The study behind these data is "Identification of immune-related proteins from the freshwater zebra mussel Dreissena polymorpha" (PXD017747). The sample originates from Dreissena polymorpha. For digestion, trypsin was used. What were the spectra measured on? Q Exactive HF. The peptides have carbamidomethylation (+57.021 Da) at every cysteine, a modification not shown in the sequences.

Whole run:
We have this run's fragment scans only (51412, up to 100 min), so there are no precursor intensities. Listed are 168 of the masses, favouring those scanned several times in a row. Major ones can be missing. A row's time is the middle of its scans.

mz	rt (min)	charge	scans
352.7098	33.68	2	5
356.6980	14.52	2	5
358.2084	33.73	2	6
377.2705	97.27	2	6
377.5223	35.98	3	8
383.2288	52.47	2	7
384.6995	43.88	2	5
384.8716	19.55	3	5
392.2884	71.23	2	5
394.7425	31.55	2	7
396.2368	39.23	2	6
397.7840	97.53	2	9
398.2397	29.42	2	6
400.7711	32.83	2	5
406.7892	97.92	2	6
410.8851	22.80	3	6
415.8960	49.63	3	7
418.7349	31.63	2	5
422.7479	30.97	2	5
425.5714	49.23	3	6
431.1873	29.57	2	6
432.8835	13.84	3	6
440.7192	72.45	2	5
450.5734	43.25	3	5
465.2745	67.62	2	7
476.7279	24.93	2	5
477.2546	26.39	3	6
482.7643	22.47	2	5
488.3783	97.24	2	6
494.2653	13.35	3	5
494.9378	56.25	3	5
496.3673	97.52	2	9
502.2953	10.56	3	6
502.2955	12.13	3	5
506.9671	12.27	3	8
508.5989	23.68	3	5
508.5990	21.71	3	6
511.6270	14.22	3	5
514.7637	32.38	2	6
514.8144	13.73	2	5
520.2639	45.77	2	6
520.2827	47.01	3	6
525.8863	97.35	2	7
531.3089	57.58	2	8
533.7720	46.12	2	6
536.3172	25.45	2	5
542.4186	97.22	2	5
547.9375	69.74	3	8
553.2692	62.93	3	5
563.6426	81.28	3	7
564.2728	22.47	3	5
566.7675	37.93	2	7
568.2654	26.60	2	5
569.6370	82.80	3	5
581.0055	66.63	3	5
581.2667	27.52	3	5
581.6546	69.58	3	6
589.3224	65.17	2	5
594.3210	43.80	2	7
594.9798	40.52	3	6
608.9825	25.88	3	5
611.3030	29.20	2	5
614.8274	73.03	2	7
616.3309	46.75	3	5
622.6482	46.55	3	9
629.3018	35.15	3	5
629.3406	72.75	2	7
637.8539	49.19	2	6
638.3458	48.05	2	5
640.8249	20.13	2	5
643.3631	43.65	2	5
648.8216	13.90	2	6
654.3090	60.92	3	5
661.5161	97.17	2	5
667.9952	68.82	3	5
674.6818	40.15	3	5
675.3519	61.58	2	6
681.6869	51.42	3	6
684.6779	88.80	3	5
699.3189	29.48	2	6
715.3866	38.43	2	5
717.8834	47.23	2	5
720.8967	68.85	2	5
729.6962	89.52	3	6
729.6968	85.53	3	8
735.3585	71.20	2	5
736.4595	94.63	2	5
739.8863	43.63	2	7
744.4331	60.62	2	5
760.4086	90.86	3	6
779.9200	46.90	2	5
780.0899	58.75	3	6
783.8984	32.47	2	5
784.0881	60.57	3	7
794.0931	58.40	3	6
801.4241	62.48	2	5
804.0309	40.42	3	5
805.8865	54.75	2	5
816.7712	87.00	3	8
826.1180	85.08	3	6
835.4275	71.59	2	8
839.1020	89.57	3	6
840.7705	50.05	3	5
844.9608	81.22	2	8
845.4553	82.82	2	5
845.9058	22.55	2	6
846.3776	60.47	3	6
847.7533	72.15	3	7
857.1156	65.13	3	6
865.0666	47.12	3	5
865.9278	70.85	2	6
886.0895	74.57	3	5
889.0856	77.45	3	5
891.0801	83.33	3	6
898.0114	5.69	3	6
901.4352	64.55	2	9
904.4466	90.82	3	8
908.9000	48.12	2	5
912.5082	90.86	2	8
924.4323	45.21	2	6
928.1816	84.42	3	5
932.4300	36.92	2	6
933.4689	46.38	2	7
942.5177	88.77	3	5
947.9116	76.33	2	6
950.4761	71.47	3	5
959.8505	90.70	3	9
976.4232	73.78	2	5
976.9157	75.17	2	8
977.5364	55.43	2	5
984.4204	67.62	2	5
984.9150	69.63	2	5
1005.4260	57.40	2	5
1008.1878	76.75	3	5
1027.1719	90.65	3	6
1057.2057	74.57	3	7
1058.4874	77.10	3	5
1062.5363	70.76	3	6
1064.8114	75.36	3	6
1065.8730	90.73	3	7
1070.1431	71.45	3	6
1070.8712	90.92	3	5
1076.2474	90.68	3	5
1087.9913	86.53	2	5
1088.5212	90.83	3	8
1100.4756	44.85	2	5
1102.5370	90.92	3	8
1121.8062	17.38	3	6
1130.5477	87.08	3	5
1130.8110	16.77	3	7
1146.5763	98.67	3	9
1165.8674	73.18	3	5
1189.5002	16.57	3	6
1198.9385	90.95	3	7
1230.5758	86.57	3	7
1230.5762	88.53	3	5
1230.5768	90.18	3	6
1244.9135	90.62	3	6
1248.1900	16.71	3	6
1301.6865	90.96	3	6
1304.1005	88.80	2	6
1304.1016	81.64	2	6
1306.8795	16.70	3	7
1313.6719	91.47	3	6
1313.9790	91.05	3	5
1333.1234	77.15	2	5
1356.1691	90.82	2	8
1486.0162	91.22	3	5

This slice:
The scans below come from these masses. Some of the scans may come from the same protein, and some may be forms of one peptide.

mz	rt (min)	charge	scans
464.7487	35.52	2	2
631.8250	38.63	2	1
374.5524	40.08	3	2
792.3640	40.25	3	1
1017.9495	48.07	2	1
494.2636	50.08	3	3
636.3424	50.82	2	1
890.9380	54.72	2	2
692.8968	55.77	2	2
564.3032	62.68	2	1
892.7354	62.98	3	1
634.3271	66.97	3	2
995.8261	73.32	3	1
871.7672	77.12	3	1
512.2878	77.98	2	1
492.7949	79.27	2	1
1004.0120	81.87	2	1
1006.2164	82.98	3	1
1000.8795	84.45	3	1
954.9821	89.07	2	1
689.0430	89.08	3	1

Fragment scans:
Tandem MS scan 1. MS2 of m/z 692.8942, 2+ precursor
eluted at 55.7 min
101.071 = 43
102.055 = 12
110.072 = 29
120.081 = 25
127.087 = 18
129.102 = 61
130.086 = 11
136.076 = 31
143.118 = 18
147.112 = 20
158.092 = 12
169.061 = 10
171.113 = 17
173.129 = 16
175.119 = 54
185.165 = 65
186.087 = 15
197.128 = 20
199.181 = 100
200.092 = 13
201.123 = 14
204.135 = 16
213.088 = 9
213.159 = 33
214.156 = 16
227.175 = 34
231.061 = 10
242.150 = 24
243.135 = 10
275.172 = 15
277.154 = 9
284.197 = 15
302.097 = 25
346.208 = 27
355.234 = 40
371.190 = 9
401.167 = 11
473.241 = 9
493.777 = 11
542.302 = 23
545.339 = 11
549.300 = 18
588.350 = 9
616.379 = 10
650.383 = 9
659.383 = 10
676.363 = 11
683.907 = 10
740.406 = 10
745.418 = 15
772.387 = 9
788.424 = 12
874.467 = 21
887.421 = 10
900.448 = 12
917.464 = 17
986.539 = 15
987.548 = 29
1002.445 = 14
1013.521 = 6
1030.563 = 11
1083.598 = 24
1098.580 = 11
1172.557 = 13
Likeliest peptide: LIQLEEAAK(+43.01)AAGK
Confidence: 85%
Peaks accounted for: y(1) at 147.112, y(2) at 204.135, y(3) at 275.172, y(4) at 346.208, y(6) at 588.350, y(7) at 659.383, y(8) at 788.424, y(9) at 917.464, y(10) at 1030.563, b(2) at 227.175, b(3) at 355.234, y(1)-H2O at 129.102, y(1)-NH3 at 130.086, y(9)-NH3 at 900.448, y(10)-NH3 at 1013.521, a(2) at 199.181, int QLE at 371.190, int EEAA at 401.167, Imm-Q at 101.071, Imm-E at 102.055

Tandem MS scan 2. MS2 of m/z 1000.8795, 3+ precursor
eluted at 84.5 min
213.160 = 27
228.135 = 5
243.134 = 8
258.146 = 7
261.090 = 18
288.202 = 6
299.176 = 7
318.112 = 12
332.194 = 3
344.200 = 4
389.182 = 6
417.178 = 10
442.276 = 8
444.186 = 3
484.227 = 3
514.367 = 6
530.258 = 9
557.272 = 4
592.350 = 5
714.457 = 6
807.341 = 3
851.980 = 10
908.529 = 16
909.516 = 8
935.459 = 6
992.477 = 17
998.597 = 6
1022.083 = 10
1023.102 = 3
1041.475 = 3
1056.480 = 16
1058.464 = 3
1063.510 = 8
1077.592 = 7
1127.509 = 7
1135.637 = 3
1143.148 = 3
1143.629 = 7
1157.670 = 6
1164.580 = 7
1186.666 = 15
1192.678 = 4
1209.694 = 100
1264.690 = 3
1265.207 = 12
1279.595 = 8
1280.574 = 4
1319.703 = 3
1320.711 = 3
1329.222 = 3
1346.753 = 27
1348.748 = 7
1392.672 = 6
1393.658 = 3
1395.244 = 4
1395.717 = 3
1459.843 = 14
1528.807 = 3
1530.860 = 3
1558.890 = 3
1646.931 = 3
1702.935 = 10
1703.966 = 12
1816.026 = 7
Likeliest peptide: IVMEGVSNQNILGSVLHPNGNIAELLLR
Confidence: 99%
Peaks accounted for: y(2) at 288.202, y(4) at 514.367, y(6) at 714.457, y(9) at 998.597, y(11) at 1209.694, y(12) at 1346.753, y(13) at 1459.843, y(14) at 1558.890, y(16) at 1702.935, y(16)++ at 851.980, y(17) at 1816.026, y(17)++ at 908.529, y(19)++ at 1022.083, y(21)++ at 1143.148, y(22)++ at 1186.666, y(24)++ at 1264.690, y(25)++ at 1329.222, b(2) at 213.160, b(3) at 344.200, b(5) at 530.258, y(11)-NH3 at 1192.678, y(20)-NH3++ at 1077.592, y(25)-NH3++ at 1320.711, int NI at 228.135, int EL at 243.134, int LGS at 258.146, int ME at 261.090, int MEG at 318.112, int VMEG at 417.178, int SNQN at 444.186

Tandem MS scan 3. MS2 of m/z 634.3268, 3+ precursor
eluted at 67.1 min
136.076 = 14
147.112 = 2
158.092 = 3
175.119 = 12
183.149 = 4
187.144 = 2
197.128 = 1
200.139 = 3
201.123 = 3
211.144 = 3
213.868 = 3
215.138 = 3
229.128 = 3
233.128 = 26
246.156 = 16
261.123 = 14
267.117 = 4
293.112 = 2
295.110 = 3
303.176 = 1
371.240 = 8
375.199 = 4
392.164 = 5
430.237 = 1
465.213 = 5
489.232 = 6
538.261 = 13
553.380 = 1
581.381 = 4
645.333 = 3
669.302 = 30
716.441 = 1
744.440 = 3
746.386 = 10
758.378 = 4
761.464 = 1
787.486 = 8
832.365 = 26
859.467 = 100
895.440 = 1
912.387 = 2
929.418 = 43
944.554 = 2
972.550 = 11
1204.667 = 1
Likeliest peptide: ITRPLYDIPYMYEAR
Confidence: 99%
Peaks accounted for: y(1) at 175.119, y(2) at 246.156, y(3) at 375.199, y(4) at 538.261, y(5) at 669.302, y(6) at 832.365, y(7) at 929.418, y(7)++ at 465.213, b(2) at 215.138, b(3) at 371.240, b(5) at 581.381, b(6) at 744.440, b(7) at 859.467, b(7)++ at 430.237, b(8) at 972.550, y(1)-NH3 at 158.092, y(2)-NH3 at 229.128, y(4)-NH3++ at 261.123, y(7)-NH3 at 912.387, b(2)-H2O at 197.128, a(2) at 187.144, a(5) at 553.380, a(6) at 716.441, a(8) at 944.554, int PL-CO at 183.149, int PL at 211.144, int YM-CO at 267.117, int YE at 293.112, int YM at 295.110, int PYM at 392.164, int PLYD at 489.232, Imm-Y at 136.076

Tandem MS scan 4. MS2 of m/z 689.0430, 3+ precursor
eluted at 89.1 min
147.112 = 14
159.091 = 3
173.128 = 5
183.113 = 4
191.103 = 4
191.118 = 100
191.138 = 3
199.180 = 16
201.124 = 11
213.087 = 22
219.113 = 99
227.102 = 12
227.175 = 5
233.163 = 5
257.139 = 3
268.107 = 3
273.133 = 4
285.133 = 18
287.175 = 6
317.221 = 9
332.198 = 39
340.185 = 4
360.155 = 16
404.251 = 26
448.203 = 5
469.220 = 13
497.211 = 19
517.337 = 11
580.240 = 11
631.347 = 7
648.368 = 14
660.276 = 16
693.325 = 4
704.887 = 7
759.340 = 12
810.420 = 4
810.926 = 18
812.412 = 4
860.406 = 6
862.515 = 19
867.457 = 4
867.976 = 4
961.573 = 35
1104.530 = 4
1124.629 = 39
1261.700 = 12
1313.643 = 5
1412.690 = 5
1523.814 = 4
Likeliest peptide: AFLLPDFHYVTIMLSGIK
Confidence: 99%
Peaks accounted for: y(1) at 147.112, y(3) at 317.221, y(4) at 404.251, y(5) at 517.337, y(6) at 648.368, y(8) at 862.515, y(9) at 961.573, y(10) at 1124.629, y(11) at 1261.700, y(11)++ at 631.347, y(12)++ at 704.887, y(13) at 1523.814, y(14)++ at 810.926, y(15)++ at 867.457, b(2) at 219.113, b(3) at 332.198, b(9) at 1104.530, a(2) at 191.118, int VT-CO at 173.128, int VT-H2O at 183.113, int LL-CO at 199.180, int VT at 201.124, int PD at 213.087, int LL at 227.175, int FH-CO at 257.139, int FH at 285.133, int PDF at 360.155, int PDFH at 497.211, int PDFHY at 660.276

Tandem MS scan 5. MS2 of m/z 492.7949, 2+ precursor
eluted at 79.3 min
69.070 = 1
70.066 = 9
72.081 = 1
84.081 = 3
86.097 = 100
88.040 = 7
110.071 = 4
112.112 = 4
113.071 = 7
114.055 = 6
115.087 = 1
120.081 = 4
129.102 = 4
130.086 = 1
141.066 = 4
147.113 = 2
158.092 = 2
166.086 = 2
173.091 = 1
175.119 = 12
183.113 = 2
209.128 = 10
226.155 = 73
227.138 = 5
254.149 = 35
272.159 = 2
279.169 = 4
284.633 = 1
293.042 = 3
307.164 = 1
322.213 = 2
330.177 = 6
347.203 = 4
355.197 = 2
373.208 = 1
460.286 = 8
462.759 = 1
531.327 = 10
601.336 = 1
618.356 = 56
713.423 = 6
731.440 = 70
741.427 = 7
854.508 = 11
Likeliest peptide: unidentified

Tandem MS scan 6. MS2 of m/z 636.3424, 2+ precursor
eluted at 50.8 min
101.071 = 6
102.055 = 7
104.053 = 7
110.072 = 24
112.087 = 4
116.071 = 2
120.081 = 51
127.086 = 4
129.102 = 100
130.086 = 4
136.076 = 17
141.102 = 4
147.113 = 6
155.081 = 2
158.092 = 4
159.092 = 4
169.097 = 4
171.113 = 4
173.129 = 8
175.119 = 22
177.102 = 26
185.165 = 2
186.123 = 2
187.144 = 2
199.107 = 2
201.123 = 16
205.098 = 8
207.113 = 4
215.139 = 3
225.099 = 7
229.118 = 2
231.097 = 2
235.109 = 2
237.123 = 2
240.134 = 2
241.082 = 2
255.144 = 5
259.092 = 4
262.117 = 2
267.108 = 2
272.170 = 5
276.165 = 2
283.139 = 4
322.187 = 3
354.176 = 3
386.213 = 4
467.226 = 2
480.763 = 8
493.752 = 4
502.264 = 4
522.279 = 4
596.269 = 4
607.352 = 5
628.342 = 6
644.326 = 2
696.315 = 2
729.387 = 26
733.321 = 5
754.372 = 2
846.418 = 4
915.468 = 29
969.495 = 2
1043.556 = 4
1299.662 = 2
Likeliest peptide: DIKWTIENPR
Confidence: 99%
Peaks accounted for: y(1) at 175.119, y(2) at 272.170, y(3) at 386.213, y(5) at 628.342, y(6) at 729.387, y(7) at 915.468, y(8) at 1043.556, y(8)++ at 522.279, b(2) at 229.118, y(1)-NH3 at 158.092, y(2)-NH3 at 255.144, a(2) at 201.123, Imm-E at 102.055, Imm-R-NH3 at 112.087, Imm-W at 159.092

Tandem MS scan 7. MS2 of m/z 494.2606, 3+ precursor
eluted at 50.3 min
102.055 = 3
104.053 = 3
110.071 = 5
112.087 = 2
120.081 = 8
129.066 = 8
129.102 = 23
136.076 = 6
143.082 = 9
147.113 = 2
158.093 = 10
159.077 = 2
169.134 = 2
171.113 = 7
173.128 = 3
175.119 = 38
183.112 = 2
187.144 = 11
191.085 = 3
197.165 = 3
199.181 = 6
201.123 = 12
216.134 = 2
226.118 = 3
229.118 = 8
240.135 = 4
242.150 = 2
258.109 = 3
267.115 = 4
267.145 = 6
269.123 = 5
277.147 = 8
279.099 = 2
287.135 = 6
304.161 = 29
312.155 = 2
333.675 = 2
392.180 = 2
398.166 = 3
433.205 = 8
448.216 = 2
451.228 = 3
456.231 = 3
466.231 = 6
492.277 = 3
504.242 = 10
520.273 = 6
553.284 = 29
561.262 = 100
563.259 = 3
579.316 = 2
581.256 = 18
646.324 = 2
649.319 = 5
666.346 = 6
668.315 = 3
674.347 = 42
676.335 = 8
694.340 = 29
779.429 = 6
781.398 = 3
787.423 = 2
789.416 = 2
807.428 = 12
Likeliest peptide: SSKYDILLGAEER
Confidence: 99%
Peaks accounted for: y(1) at 175.119, y(2) at 304.161, y(3) at 433.205, y(4) at 504.242, y(5) at 561.262, y(6) at 674.347, y(7) at 787.423, b(4) at 466.231, b(5) at 581.256, b(6) at 694.340, b(7) at 807.428, y(1)-NH3 at 158.093, y(2)-NH3 at 287.135, b(3)-H2O++ at 143.082, b(4)-H2O at 448.216, b(6)-H2O at 676.335, b(7)-H2O at 789.416, a(6) at 666.346, a(7) at 779.429, int GA at 129.066, int LG at 171.113, int DI-CO at 201.123, int SK at 216.134, int DI at 229.118, int LGA at 242.150, int GAE at 258.109, int YD at 279.099, int YDI at 392.180, int KYDI at 520.273, Imm-E at 102.055, Imm-R-NH3 at 112.087, Imm-Y at 136.076
Probably co-isolated: GTVEVTILDPSGHR (3+), giving b(2) at 159.077, y(4) at 456.231, y(5) at 553.284, y(6) at 668.315, y(7) at 781.398

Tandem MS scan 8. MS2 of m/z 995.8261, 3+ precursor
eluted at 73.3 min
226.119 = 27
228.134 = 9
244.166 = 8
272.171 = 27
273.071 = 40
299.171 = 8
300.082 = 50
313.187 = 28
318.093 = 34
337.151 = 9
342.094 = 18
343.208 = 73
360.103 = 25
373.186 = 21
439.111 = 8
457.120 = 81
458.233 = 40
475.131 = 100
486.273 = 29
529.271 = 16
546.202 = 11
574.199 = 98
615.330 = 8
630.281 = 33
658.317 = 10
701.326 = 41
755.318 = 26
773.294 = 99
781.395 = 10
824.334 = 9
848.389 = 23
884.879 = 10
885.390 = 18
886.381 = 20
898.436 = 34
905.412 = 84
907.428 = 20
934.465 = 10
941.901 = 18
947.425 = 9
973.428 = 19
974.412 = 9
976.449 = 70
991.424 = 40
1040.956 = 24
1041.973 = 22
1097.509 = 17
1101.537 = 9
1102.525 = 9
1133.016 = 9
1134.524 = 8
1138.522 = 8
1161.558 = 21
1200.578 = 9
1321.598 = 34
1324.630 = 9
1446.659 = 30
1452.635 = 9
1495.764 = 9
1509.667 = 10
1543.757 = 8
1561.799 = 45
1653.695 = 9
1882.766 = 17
Likeliest peptide: ENKLNIWADFEEPVVVKEADEPQER at M+1
Confidence: 55%
Alternatives: EN(+0.98)KLNIWADFEEPVVVKEADEPQER - 5%
Deamidation and a 13C precursor both add about 1 Da.
Peaks accounted for, assuming the first: y(4) at 529.271, y(5) at 658.317, y(8) at 973.428, y(9) at 1101.537, y(10) at 1200.578, y(13) at 1495.764, y(6)-H2O at 755.318

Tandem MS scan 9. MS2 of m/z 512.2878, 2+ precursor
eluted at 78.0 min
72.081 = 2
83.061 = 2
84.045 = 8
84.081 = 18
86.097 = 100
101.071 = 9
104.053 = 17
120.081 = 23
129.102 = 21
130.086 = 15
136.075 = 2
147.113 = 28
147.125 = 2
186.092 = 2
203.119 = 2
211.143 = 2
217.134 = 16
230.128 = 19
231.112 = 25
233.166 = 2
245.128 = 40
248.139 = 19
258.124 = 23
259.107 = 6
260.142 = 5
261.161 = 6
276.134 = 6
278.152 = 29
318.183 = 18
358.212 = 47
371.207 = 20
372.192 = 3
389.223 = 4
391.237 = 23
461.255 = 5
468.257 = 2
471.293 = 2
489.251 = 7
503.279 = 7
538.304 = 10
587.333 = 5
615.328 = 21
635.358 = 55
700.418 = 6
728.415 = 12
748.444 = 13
Likeliest peptide: QFLPFLMK
Confidence: 99%
Peaks accounted for: y(1) at 147.113, y(2) at 278.152, y(3) at 391.237, y(4) at 538.304, y(5) at 635.358, y(5)++ at 318.183, y(6) at 748.444, b(2) at 276.134, b(3) at 389.223, y(1)-H2O at 129.102, y(1)-NH3 at 130.086, y(2)-H2O at 260.142, b(2)-H2O at 258.124, b(2)-NH3 at 259.107, b(3)-H2O at 371.207, b(3)-NH3 at 372.192, b(4)-H2O at 468.257, b(5)-H2O at 615.328, b(6)-H2O at 728.415, a(1) at 101.071, a(2) at 248.139, parent-H2O++ at 503.279, int LP at 211.143, int PF-CO at 217.134, int FL-CO at 233.166, int PF at 245.128, int FL at 261.161, int FLP at 358.212, int LPFL at 471.293, int PFLM at 489.251, Imm-Q-NH3 at 84.045, Imm-K-NH3 at 84.081, Imm-L/I at 86.097, Imm-M at 104.053, Imm-F at 120.081

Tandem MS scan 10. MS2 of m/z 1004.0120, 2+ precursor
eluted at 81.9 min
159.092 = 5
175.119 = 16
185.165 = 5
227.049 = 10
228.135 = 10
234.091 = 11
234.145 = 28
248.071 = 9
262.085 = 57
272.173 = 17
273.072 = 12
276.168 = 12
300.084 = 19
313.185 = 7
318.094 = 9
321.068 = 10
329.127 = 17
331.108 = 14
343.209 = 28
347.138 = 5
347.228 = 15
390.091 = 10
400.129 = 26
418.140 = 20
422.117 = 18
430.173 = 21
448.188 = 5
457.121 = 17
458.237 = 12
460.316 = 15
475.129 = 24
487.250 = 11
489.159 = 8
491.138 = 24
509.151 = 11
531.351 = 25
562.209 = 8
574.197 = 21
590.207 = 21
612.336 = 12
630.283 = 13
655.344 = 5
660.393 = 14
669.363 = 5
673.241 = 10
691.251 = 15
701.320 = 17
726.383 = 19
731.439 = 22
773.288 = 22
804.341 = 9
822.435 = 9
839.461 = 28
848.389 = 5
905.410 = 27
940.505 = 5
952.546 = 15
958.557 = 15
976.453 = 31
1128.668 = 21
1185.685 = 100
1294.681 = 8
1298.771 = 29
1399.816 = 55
Likeliest peptide: TCCSVTIGGINIAEALISK
Confidence: 99%
Peaks accounted for: y(2) at 234.145, y(3) at 347.228, y(4) at 460.316, y(5) at 531.351, y(6) at 660.393, y(9) at 958.557, y(11) at 1128.668, y(12) at 1185.685, y(13) at 1298.771, y(14) at 1399.816, b(2) at 262.085, b(3) at 422.117, b(4) at 509.151, b(4)-H2O at 491.138, b(5)-H2O at 590.207, b(6)-H2O at 691.251, b(7)-H2O at 804.341, a(2) at 234.091, int IN at 228.135, int CS at 248.071, int CC at 321.068, int CSV-H2O at 329.127, int CSV at 347.138, int CSVT at 448.188

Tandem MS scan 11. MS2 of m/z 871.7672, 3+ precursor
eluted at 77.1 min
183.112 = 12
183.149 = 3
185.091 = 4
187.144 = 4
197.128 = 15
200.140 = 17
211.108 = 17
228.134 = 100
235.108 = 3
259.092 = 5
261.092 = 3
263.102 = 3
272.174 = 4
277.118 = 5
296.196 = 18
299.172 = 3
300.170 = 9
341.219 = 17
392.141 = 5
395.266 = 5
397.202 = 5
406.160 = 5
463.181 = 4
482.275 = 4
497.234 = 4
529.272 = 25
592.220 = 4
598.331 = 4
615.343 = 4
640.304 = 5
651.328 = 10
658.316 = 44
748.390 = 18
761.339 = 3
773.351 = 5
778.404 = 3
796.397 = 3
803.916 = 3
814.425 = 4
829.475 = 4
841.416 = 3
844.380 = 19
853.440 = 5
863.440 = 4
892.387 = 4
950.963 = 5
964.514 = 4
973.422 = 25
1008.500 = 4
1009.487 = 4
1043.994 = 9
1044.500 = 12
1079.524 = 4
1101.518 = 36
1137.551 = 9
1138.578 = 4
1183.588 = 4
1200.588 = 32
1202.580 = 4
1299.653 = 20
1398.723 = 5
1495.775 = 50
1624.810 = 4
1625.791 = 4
Likeliest peptide: LNIWADFEEPVVVKEADEPQER
Confidence: 99%
Peaks accounted for: y(4) at 529.272, y(5) at 658.316, y(6) at 773.351, y(7) at 844.380, y(8) at 973.422, y(9) at 1101.518, y(10) at 1200.588, y(11) at 1299.653, y(12) at 1398.723, y(13) at 1495.775, y(13)++ at 748.390, y(14) at 1624.810, y(16)++ at 950.963, y(18)++ at 1043.994, b(2) at 228.134, b(3) at 341.219, b(5) at 598.331, y(5)-H2O at 640.304, y(14)-H2O++ at 803.916, b(2)-NH3 at 211.108, a(2) at 200.140, int PV at 197.128, int DF-CO at 235.108, int EE at 259.092, int DF at 263.102, int IW-CO at 272.174, int FE at 277.118, int PVV at 296.196, int IW at 300.170, int PVVV at 395.266, int FEE at 406.160, int ADFE at 463.181, y(18)++ 13C at 1044.500

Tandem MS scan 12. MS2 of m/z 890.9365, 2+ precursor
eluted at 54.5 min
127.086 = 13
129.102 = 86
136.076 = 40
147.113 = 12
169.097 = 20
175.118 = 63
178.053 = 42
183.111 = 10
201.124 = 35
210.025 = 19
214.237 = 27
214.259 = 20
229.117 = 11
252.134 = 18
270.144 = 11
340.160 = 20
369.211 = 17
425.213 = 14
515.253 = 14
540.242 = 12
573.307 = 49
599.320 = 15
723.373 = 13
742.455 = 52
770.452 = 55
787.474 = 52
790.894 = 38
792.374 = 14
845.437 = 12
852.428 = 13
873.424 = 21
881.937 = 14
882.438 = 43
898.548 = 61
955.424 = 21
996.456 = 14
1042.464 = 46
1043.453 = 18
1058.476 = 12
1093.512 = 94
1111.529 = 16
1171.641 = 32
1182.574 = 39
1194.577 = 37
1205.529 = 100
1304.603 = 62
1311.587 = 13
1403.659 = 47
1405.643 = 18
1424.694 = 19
Likeliest peptide: AERLEAVCEFVASGSR
Confidence: 99%
Peaks accounted for: y(1) at 175.118, y(7) at 723.373, y(8) at 852.428, y(10) at 1111.529, y(11) at 1182.574, y(12) at 1311.587, y(13) at 1424.694, y(14)++ at 790.894, b(5) at 599.320, b(9) at 1058.476, y(10)-H2O at 1093.512, b(3)-NH3 at 340.160, parent-H2O++ at 881.937, parent-NH3++ at 882.438

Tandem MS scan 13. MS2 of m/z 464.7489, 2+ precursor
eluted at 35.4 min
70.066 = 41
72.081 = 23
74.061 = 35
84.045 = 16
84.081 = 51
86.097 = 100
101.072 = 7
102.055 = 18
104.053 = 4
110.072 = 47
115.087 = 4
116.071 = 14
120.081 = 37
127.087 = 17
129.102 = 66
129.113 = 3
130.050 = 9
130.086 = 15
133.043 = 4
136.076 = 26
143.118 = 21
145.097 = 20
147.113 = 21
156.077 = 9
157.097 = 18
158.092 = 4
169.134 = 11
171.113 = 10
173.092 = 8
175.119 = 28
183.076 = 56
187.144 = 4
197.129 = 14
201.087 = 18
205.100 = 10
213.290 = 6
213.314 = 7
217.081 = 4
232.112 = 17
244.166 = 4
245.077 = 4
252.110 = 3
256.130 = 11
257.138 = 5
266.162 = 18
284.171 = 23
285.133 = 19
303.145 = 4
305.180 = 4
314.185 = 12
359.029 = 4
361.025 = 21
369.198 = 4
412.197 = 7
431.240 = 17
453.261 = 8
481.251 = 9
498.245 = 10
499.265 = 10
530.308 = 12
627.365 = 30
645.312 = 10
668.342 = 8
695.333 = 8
Likeliest peptide: (+42.01)-SATPVFHK
Confidence: 99%
Peaks accounted for: y(1) at 147.113, y(2) at 284.171, y(3) at 431.240, y(4) at 530.308, y(5) at 627.365, y(5)++ at 314.185, b(1) at 130.050, b(2) at 201.087, y(1)-H2O at 129.102, y(1)-NH3 at 130.086, y(2)-H2O at 266.162, b(2)-H2O at 183.076, a(1) at 102.055, a(2) at 173.092, Imm-P at 70.066, Imm-V at 72.081, Imm-T at 74.061, Imm-K-NH3 at 84.081, Imm-H at 110.072, Imm-F at 120.081

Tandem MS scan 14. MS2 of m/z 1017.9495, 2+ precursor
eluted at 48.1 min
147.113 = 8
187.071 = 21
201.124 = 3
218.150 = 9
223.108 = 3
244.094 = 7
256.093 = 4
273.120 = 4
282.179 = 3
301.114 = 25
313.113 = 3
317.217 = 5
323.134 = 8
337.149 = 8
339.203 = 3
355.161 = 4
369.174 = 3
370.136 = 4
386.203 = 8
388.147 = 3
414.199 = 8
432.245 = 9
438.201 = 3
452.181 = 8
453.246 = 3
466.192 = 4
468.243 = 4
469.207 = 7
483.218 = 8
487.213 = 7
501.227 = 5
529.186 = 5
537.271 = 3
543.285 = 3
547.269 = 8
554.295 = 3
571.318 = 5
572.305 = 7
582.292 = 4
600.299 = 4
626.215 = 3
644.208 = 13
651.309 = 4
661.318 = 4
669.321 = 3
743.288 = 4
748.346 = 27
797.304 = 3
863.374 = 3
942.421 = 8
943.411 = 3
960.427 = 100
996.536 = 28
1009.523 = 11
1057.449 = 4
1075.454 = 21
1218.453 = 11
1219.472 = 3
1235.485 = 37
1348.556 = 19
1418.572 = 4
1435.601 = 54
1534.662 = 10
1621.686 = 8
Likeliest peptide: IGGGESVSLCDPDSNDDVAK
Confidence: 99%
Peaks accounted for: y(1) at 147.113, y(2) at 218.150, y(3) at 317.217, y(4) at 432.245, y(5) at 547.269, y(6) at 661.318, y(7) at 748.346, y(8) at 863.374, y(11) at 1235.485, y(12) at 1348.556, y(13) at 1435.601, y(14) at 1534.662, y(15) at 1621.686, b(5) at 414.199, b(6) at 501.227, b(7) at 600.299, b(11) at 1075.454, y(2)-NH3 at 201.124, y(9)-NH3 at 943.411, y(11)-NH3 at 1218.453, y(13)-NH3 at 1418.572, b(6)-H2O at 483.218, b(7)-H2O at 582.292, b(8)-H2O at 669.321, b(10)-H2O at 942.421, b(11)-H2O at 1057.449, a(5) at 386.203, a(7) at 572.305, int GE at 187.071, int GGE at 244.094, int GGGE at 301.114, int PDSND at 529.186

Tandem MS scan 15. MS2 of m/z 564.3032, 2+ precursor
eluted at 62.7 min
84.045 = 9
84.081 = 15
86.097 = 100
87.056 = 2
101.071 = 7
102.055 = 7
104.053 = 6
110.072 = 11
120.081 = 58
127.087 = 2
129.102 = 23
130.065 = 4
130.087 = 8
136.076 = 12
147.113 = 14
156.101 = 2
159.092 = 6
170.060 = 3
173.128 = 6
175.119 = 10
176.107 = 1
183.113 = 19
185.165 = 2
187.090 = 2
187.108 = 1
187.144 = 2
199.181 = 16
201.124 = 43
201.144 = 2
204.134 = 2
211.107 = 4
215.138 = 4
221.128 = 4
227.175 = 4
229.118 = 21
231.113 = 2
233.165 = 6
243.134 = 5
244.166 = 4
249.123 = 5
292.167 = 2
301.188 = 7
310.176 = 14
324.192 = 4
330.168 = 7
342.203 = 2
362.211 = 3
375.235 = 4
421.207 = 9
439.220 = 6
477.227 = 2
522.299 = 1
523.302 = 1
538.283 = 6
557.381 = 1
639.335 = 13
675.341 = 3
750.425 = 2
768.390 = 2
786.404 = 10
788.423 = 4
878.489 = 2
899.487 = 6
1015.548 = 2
Likeliest peptide: EVLFTVEYK
Confidence: 99%
Peaks accounted for: y(1) at 147.113, y(2) at 310.176, y(3) at 439.220, y(4) at 538.283, y(5) at 639.335, y(6) at 786.404, y(7) at 899.487, b(2) at 229.118, b(3) at 342.203, y(1)-H2O at 129.102, y(1)-NH3 at 130.087, y(2)-H2O at 292.167, y(3)-H2O at 421.207, y(6)-H2O at 768.390, b(2)-H2O at 211.107, b(3)-H2O at 324.192, a(1) at 102.055, a(2) at 201.124, int FT-CO at 221.128, int FT-H2O at 231.113, int FT at 249.123, int TVE at 330.168, int LFT at 362.211, Imm-E-H2O at 84.045, Imm-K-NH3 at 84.081, Imm-L/I at 86.097, Imm-F at 120.081, Imm-Y at 136.076

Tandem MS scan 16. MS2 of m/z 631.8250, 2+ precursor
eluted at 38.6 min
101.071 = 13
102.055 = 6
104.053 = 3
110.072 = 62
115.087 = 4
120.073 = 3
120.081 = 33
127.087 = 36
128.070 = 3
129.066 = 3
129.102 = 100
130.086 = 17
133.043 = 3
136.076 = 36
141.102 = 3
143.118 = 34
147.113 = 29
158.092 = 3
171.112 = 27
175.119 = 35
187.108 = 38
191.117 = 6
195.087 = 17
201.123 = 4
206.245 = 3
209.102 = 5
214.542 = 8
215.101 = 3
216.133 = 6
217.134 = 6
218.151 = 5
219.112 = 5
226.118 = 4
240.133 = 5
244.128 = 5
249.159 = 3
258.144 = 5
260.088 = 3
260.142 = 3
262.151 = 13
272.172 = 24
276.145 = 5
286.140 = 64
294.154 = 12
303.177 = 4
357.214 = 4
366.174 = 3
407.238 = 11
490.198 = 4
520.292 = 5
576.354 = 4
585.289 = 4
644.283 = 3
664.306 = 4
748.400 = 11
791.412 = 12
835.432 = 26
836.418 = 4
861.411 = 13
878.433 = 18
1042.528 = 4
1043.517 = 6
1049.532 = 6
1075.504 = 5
Likeliest peptide: VADVSGDVMK(+43.01)AK
Confidence: 85%
Peaks accounted for: y(1) at 147.113, y(2) at 218.151, y(4) at 520.292, y(7) at 791.412, y(8) at 878.433, b(2) at 171.112, b(3) at 286.140, b(7) at 644.283, y(1)-H2O at 129.102, y(1)-NH3 at 130.086, y(2)-NH3 at 201.123, y(8)-NH3 at 861.411, y(10)-NH3 at 1075.504, a(2) at 143.118, a(3) at 258.144, int VSG-H2O at 226.118, int VSG at 244.128, int SGD at 260.088, Imm-M at 104.053

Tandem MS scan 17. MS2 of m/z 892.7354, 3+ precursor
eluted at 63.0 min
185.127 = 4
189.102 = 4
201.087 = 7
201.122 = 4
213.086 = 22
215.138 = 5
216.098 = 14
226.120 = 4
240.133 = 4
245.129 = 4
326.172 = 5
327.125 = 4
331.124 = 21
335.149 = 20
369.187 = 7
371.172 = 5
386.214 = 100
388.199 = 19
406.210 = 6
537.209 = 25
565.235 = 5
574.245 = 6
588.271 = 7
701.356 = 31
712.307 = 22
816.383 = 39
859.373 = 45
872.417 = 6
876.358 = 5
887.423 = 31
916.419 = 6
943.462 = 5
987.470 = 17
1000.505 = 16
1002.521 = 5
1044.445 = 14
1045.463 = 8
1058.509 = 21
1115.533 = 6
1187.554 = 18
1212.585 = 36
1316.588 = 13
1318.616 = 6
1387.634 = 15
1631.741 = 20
Likeliest peptide: TNDAGKQEAEPFAEEAKFFTECR at M+1
Confidence: 50%
Alternatives: TNDAGKQ(+0.98)EAEPFAEEAKFFTECR - 40%
Deamidation and a 13C precursor both add about 1 Da.
Peaks accounted for, assuming the first: y(2) at 335.149, y(4) at 565.235, y(5) at 712.307, y(6) at 859.373, y(7) at 987.470, y(8) at 1058.509, y(9) at 1187.554, y(10) at 1316.588, y(11) at 1387.634, y(13) at 1631.741, y(13)++ at 816.383, y(15)++ at 916.419, b(2) at 216.098, b(3) at 331.124, b(10) at 1044.445, int EA at 201.087, int PF at 245.129

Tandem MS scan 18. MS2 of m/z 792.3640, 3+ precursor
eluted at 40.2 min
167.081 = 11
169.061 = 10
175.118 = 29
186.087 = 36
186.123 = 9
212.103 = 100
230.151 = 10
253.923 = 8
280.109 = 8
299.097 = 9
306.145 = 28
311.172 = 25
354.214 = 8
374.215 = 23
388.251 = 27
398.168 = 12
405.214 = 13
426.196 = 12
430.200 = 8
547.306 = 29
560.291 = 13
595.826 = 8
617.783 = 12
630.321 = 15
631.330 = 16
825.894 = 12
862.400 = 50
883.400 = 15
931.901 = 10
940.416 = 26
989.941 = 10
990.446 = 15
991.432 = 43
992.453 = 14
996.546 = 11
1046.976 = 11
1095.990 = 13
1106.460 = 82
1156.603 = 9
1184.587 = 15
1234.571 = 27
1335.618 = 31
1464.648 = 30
Likeliest peptide: ANPNVDNSVETKDEACAWQAR
Confidence: 99%
Peaks accounted for: y(1) at 175.118, y(3) at 374.215, y(4) at 560.291, y(5) at 631.330, y(7) at 862.400, y(8) at 991.432, y(9) at 1106.460, y(10) at 1234.571, y(10)++ at 617.783, y(11) at 1335.618, y(12) at 1464.648, y(14)++ at 825.894, y(16)++ at 940.416, y(17)++ at 989.941, y(18)++ at 1046.976, b(2) at 186.087, y(16)-NH3++ at 931.901, b(2)-NH3 at 169.061, int NP at 212.103, int TK at 230.151, int PNV at 311.172, int PNVD at 426.196, y(17)++ 13C at 990.446

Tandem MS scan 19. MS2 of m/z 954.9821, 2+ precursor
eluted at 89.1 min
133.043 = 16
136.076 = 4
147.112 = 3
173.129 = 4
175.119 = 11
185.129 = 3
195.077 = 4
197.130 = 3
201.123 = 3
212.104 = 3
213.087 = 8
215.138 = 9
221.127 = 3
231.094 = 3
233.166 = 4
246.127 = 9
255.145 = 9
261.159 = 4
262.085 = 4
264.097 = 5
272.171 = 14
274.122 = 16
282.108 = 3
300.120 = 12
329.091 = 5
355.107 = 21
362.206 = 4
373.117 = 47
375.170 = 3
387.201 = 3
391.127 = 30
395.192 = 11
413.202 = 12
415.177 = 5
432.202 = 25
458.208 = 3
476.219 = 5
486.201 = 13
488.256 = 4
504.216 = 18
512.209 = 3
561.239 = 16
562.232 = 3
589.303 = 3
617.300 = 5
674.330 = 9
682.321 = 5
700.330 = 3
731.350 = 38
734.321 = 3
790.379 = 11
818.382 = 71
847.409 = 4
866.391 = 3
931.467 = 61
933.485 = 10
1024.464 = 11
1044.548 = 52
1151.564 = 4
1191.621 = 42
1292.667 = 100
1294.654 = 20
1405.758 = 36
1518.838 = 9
Likeliest peptide: ETCLITFLISGIECPR
Confidence: 99%
Peaks accounted for: y(1) at 175.119, y(2) at 272.171, y(3) at 432.202, y(4) at 561.239, y(5) at 674.330, y(6) at 731.350, y(7) at 818.382, y(8) at 931.467, y(9) at 1044.548, y(10) at 1191.621, y(11) at 1292.667, y(12) at 1405.758, y(13) at 1518.838, b(2) at 231.094, b(3) at 391.127, b(4) at 504.216, b(5) at 617.300, y(2)-NH3 at 255.145, y(3)-NH3 at 415.177, b(2)-H2O at 213.087, b(3)-H2O at 373.117, b(4)-H2O at 486.201, b(6)-H2O at 700.330, b(7)-H2O at 847.409, a(4) at 476.219, a(5) at 589.303, int IS-CO at 173.129, int IT-H2O at 197.130, int IS at 201.123, int IT at 215.138, int FL-CO at 233.166, int CL-CO at 246.127, int FL at 261.159, int TC at 262.085, int CL at 274.122, int ITF at 362.206, int TCL at 375.170, int TCLI at 488.256, Imm-C(cam) at 133.043

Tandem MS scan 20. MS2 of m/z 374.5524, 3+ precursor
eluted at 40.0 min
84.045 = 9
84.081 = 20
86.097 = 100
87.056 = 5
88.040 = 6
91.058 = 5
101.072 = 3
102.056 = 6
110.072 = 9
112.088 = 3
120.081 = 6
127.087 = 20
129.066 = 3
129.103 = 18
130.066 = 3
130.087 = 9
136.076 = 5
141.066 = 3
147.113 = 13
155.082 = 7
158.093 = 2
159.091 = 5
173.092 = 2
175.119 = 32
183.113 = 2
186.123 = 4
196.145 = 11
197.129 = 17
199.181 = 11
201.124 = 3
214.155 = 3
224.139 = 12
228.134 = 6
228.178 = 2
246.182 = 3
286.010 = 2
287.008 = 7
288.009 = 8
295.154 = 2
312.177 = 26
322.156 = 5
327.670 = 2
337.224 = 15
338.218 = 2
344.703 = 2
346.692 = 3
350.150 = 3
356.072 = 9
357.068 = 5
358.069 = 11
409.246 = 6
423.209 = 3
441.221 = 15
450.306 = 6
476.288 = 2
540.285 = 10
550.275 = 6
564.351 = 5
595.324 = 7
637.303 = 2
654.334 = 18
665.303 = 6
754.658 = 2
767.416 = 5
Likeliest peptide: QLLLNVEHR
Confidence: 99%
Peaks accounted for: y(1) at 175.119, y(2) at 312.177, y(3) at 441.221, y(4) at 540.285, y(5) at 654.334, y(5)++ at 327.670, y(6) at 767.416, y(1)-NH3 at 158.093, y(2)-NH3 at 295.154, y(3)-H2O at 423.209, y(5)-NH3 at 637.303, b(2)-H2O at 224.139, b(3)-H2O at 337.224, b(4)-H2O at 450.306, b(5)-H2O at 564.351, a(1) at 101.072, a(2) at 214.155, int LN at 228.134, Imm-E-H2O at 84.045, Imm-L/I at 86.097, Imm-N at 87.056, Imm-E at 102.056, Imm-H at 110.072, Imm-R-NH3 at 112.088

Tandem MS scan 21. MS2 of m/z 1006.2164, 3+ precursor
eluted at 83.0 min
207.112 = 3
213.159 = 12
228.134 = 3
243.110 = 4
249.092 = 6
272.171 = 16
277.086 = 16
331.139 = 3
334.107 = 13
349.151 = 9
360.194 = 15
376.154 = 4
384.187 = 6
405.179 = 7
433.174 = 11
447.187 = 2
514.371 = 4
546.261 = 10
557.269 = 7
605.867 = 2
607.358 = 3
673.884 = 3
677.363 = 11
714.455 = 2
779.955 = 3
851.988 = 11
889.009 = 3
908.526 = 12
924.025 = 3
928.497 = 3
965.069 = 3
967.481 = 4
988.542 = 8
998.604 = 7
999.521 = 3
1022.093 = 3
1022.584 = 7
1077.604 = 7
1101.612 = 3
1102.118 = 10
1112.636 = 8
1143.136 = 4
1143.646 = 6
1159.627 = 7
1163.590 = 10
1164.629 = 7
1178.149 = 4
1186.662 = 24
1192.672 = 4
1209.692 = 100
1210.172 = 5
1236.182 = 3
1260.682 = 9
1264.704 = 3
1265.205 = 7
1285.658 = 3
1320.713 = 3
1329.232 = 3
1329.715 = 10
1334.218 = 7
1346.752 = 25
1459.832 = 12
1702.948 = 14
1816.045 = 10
Against scan 2, the neutral mass is about 16.01 Da heavier. Shared peaks include scan 2's y(16)++, y(17), y(17)++, y(19)++, y(21)++, y(22)++, y(24)++ and y(25)++. Moved by the same mass: that scan's b(5) to 546.261.
Likeliest peptide: IVM(+15.99)EGVSNQNILGSVLHPNGNIAELLLR
Confidence: 99%
Peaks accounted for: y(4) at 514.371, y(6) at 714.455, y(9) at 998.604, y(10) at 1112.636, y(11) at 1209.692, y(12) at 1346.752, y(12)++ at 673.884, y(13) at 1459.832, y(14)++ at 779.955, y(16) at 1702.948, y(16)++ at 851.988, y(17) at 1816.045, y(17)++ at 908.526, y(18)++ at 965.069, y(19)++ at 1022.093, y(21)++ at 1143.136, y(22)++ at 1186.662, y(23)++ at 1236.182, y(24)++ at 1264.704, y(25)++ at 1329.232, b(2) at 213.159, b(3) at 360.194, b(5) at 546.261, y(11)-NH3 at 1192.672, y(12)-NH3 at 1329.715, y(20)-NH3++ at 1077.604, y(22)-NH3++ at 1178.149, y(25)-NH3++ at 1320.713, int NI at 228.134, int NQ at 243.110, int M(+15.99)E-CO at 249.092, int M(+15.99)E at 277.086, int M(+15.99)EG at 334.107, int VM(+15.99)E at 376.154, int VM(+15.99)EG at 433.174, y(21)++ 13C at 1143.646, y(24)++ 13C at 1265.205

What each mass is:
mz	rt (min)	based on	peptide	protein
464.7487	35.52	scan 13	(+42.01)-SATPVFHK	Staphylococcal nuclease domain-containing protein 1 (A0A9D4CJC2)
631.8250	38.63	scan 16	VADVSGDVMK(+43.01)AK	Staphylococcal nuclease domain-containing protein 1 (A0A9D4CJC2)
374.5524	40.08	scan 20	QLLLNVEHR	Staphylococcal nuclease domain-containing protein 1 (A0A9D4CJC2)
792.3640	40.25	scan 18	ANPNVDNSVETKDEACAWQAR	Staphylococcal nuclease domain-containing protein 1 (A0A9D4CJC2)
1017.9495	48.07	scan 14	IGGGESVSLCDPDSNDDVAK	Staphylococcal nuclease domain-containing protein 1 (A0A9D4CJC2)
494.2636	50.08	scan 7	SSKYDILLGAEER	Staphylococcal nuclease domain-containing protein 1 (A0A9D4CJC2)
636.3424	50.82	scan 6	DIKWTIENPR	Staphylococcal nuclease domain-containing protein 1 (A0A9D4CJC2)
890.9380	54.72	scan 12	AERLEAVCEFVASGSR	Staphylococcal nuclease domain-containing protein 1 (A0A9D4CJC2)
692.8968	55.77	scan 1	LIQLEEAAK(+43.01)AAGK	Staphylococcal nuclease domain-containing protein 1 (A0A9D4CJC2)
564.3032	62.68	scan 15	EVLFTVEYK	Staphylococcal nuclease domain-containing protein 1 (A0A9D4CJC2)
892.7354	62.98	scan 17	TNDAGKQEAEPFAEEAKFFTECR at M+1 (uncertain)	Staphylococcal nuclease domain-containing protein 1 (A0A9D4CJC2)
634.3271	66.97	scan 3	ITRPLYDIPYMYEAR	Staphylococcal nuclease domain-containing protein 1 (A0A9D4CJC2)
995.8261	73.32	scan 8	ENKLNIWADFEEPVVVKEADEPQER at M+1 (uncertain)	Staphylococcal nuclease domain-containing protein 1 (A0A9D4CJC2), if the peptide is right
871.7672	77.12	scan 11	LNIWADFEEPVVVKEADEPQER	Staphylococcal nuclease domain-containing protein 1 (A0A9D4CJC2)
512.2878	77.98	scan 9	QFLPFLMK	Staphylococcal nuclease domain-containing protein 1 (A0A9D4CJC2)
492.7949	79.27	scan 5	not assigned	-
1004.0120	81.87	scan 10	TCCSVTIGGINIAEALISK	Staphylococcal nuclease domain-containing protein 1 (A0A9D4CJC2)
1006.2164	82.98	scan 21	IVM(+15.99)EGVSNQNILGSVLHPNGNIAELLLR	Staphylococcal nuclease domain-containing protein 1 (A0A9D4CJC2)
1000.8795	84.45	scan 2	IVMEGVSNQNILGSVLHPNGNIAELLLR	Staphylococcal nuclease domain-containing protein 1 (A0A9D4CJC2)
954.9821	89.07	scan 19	ETCLITFLISGIECPR	Staphylococcal nuclease domain-containing protein 1 (A0A9D4CJC2)
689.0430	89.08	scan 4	AFLLPDFHYVTIMLSGIK	Staphylococcal nuclease domain-containing protein 1 (A0A9D4CJC2)

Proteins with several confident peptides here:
- Scans 1, 2, 3, 4, 6, 7, 9, 10, 11, 12, 13, 14, 15, 16, 17, 18, 19, 20 and 21: 18 peptides of Staphylococcal nuclease domain-containing protein 1 (DPMN_051193, A0A9D4CJC2). These scans cover residues 2-9, 51-71, 82-90, 142-154, 171-180, 206-223, 229-251, 259-286, 392-406, 436-454, 470-482, 501-536, 544-559, 653-674 and 819-847 of its 907 residues. Scan 8 may belong here too.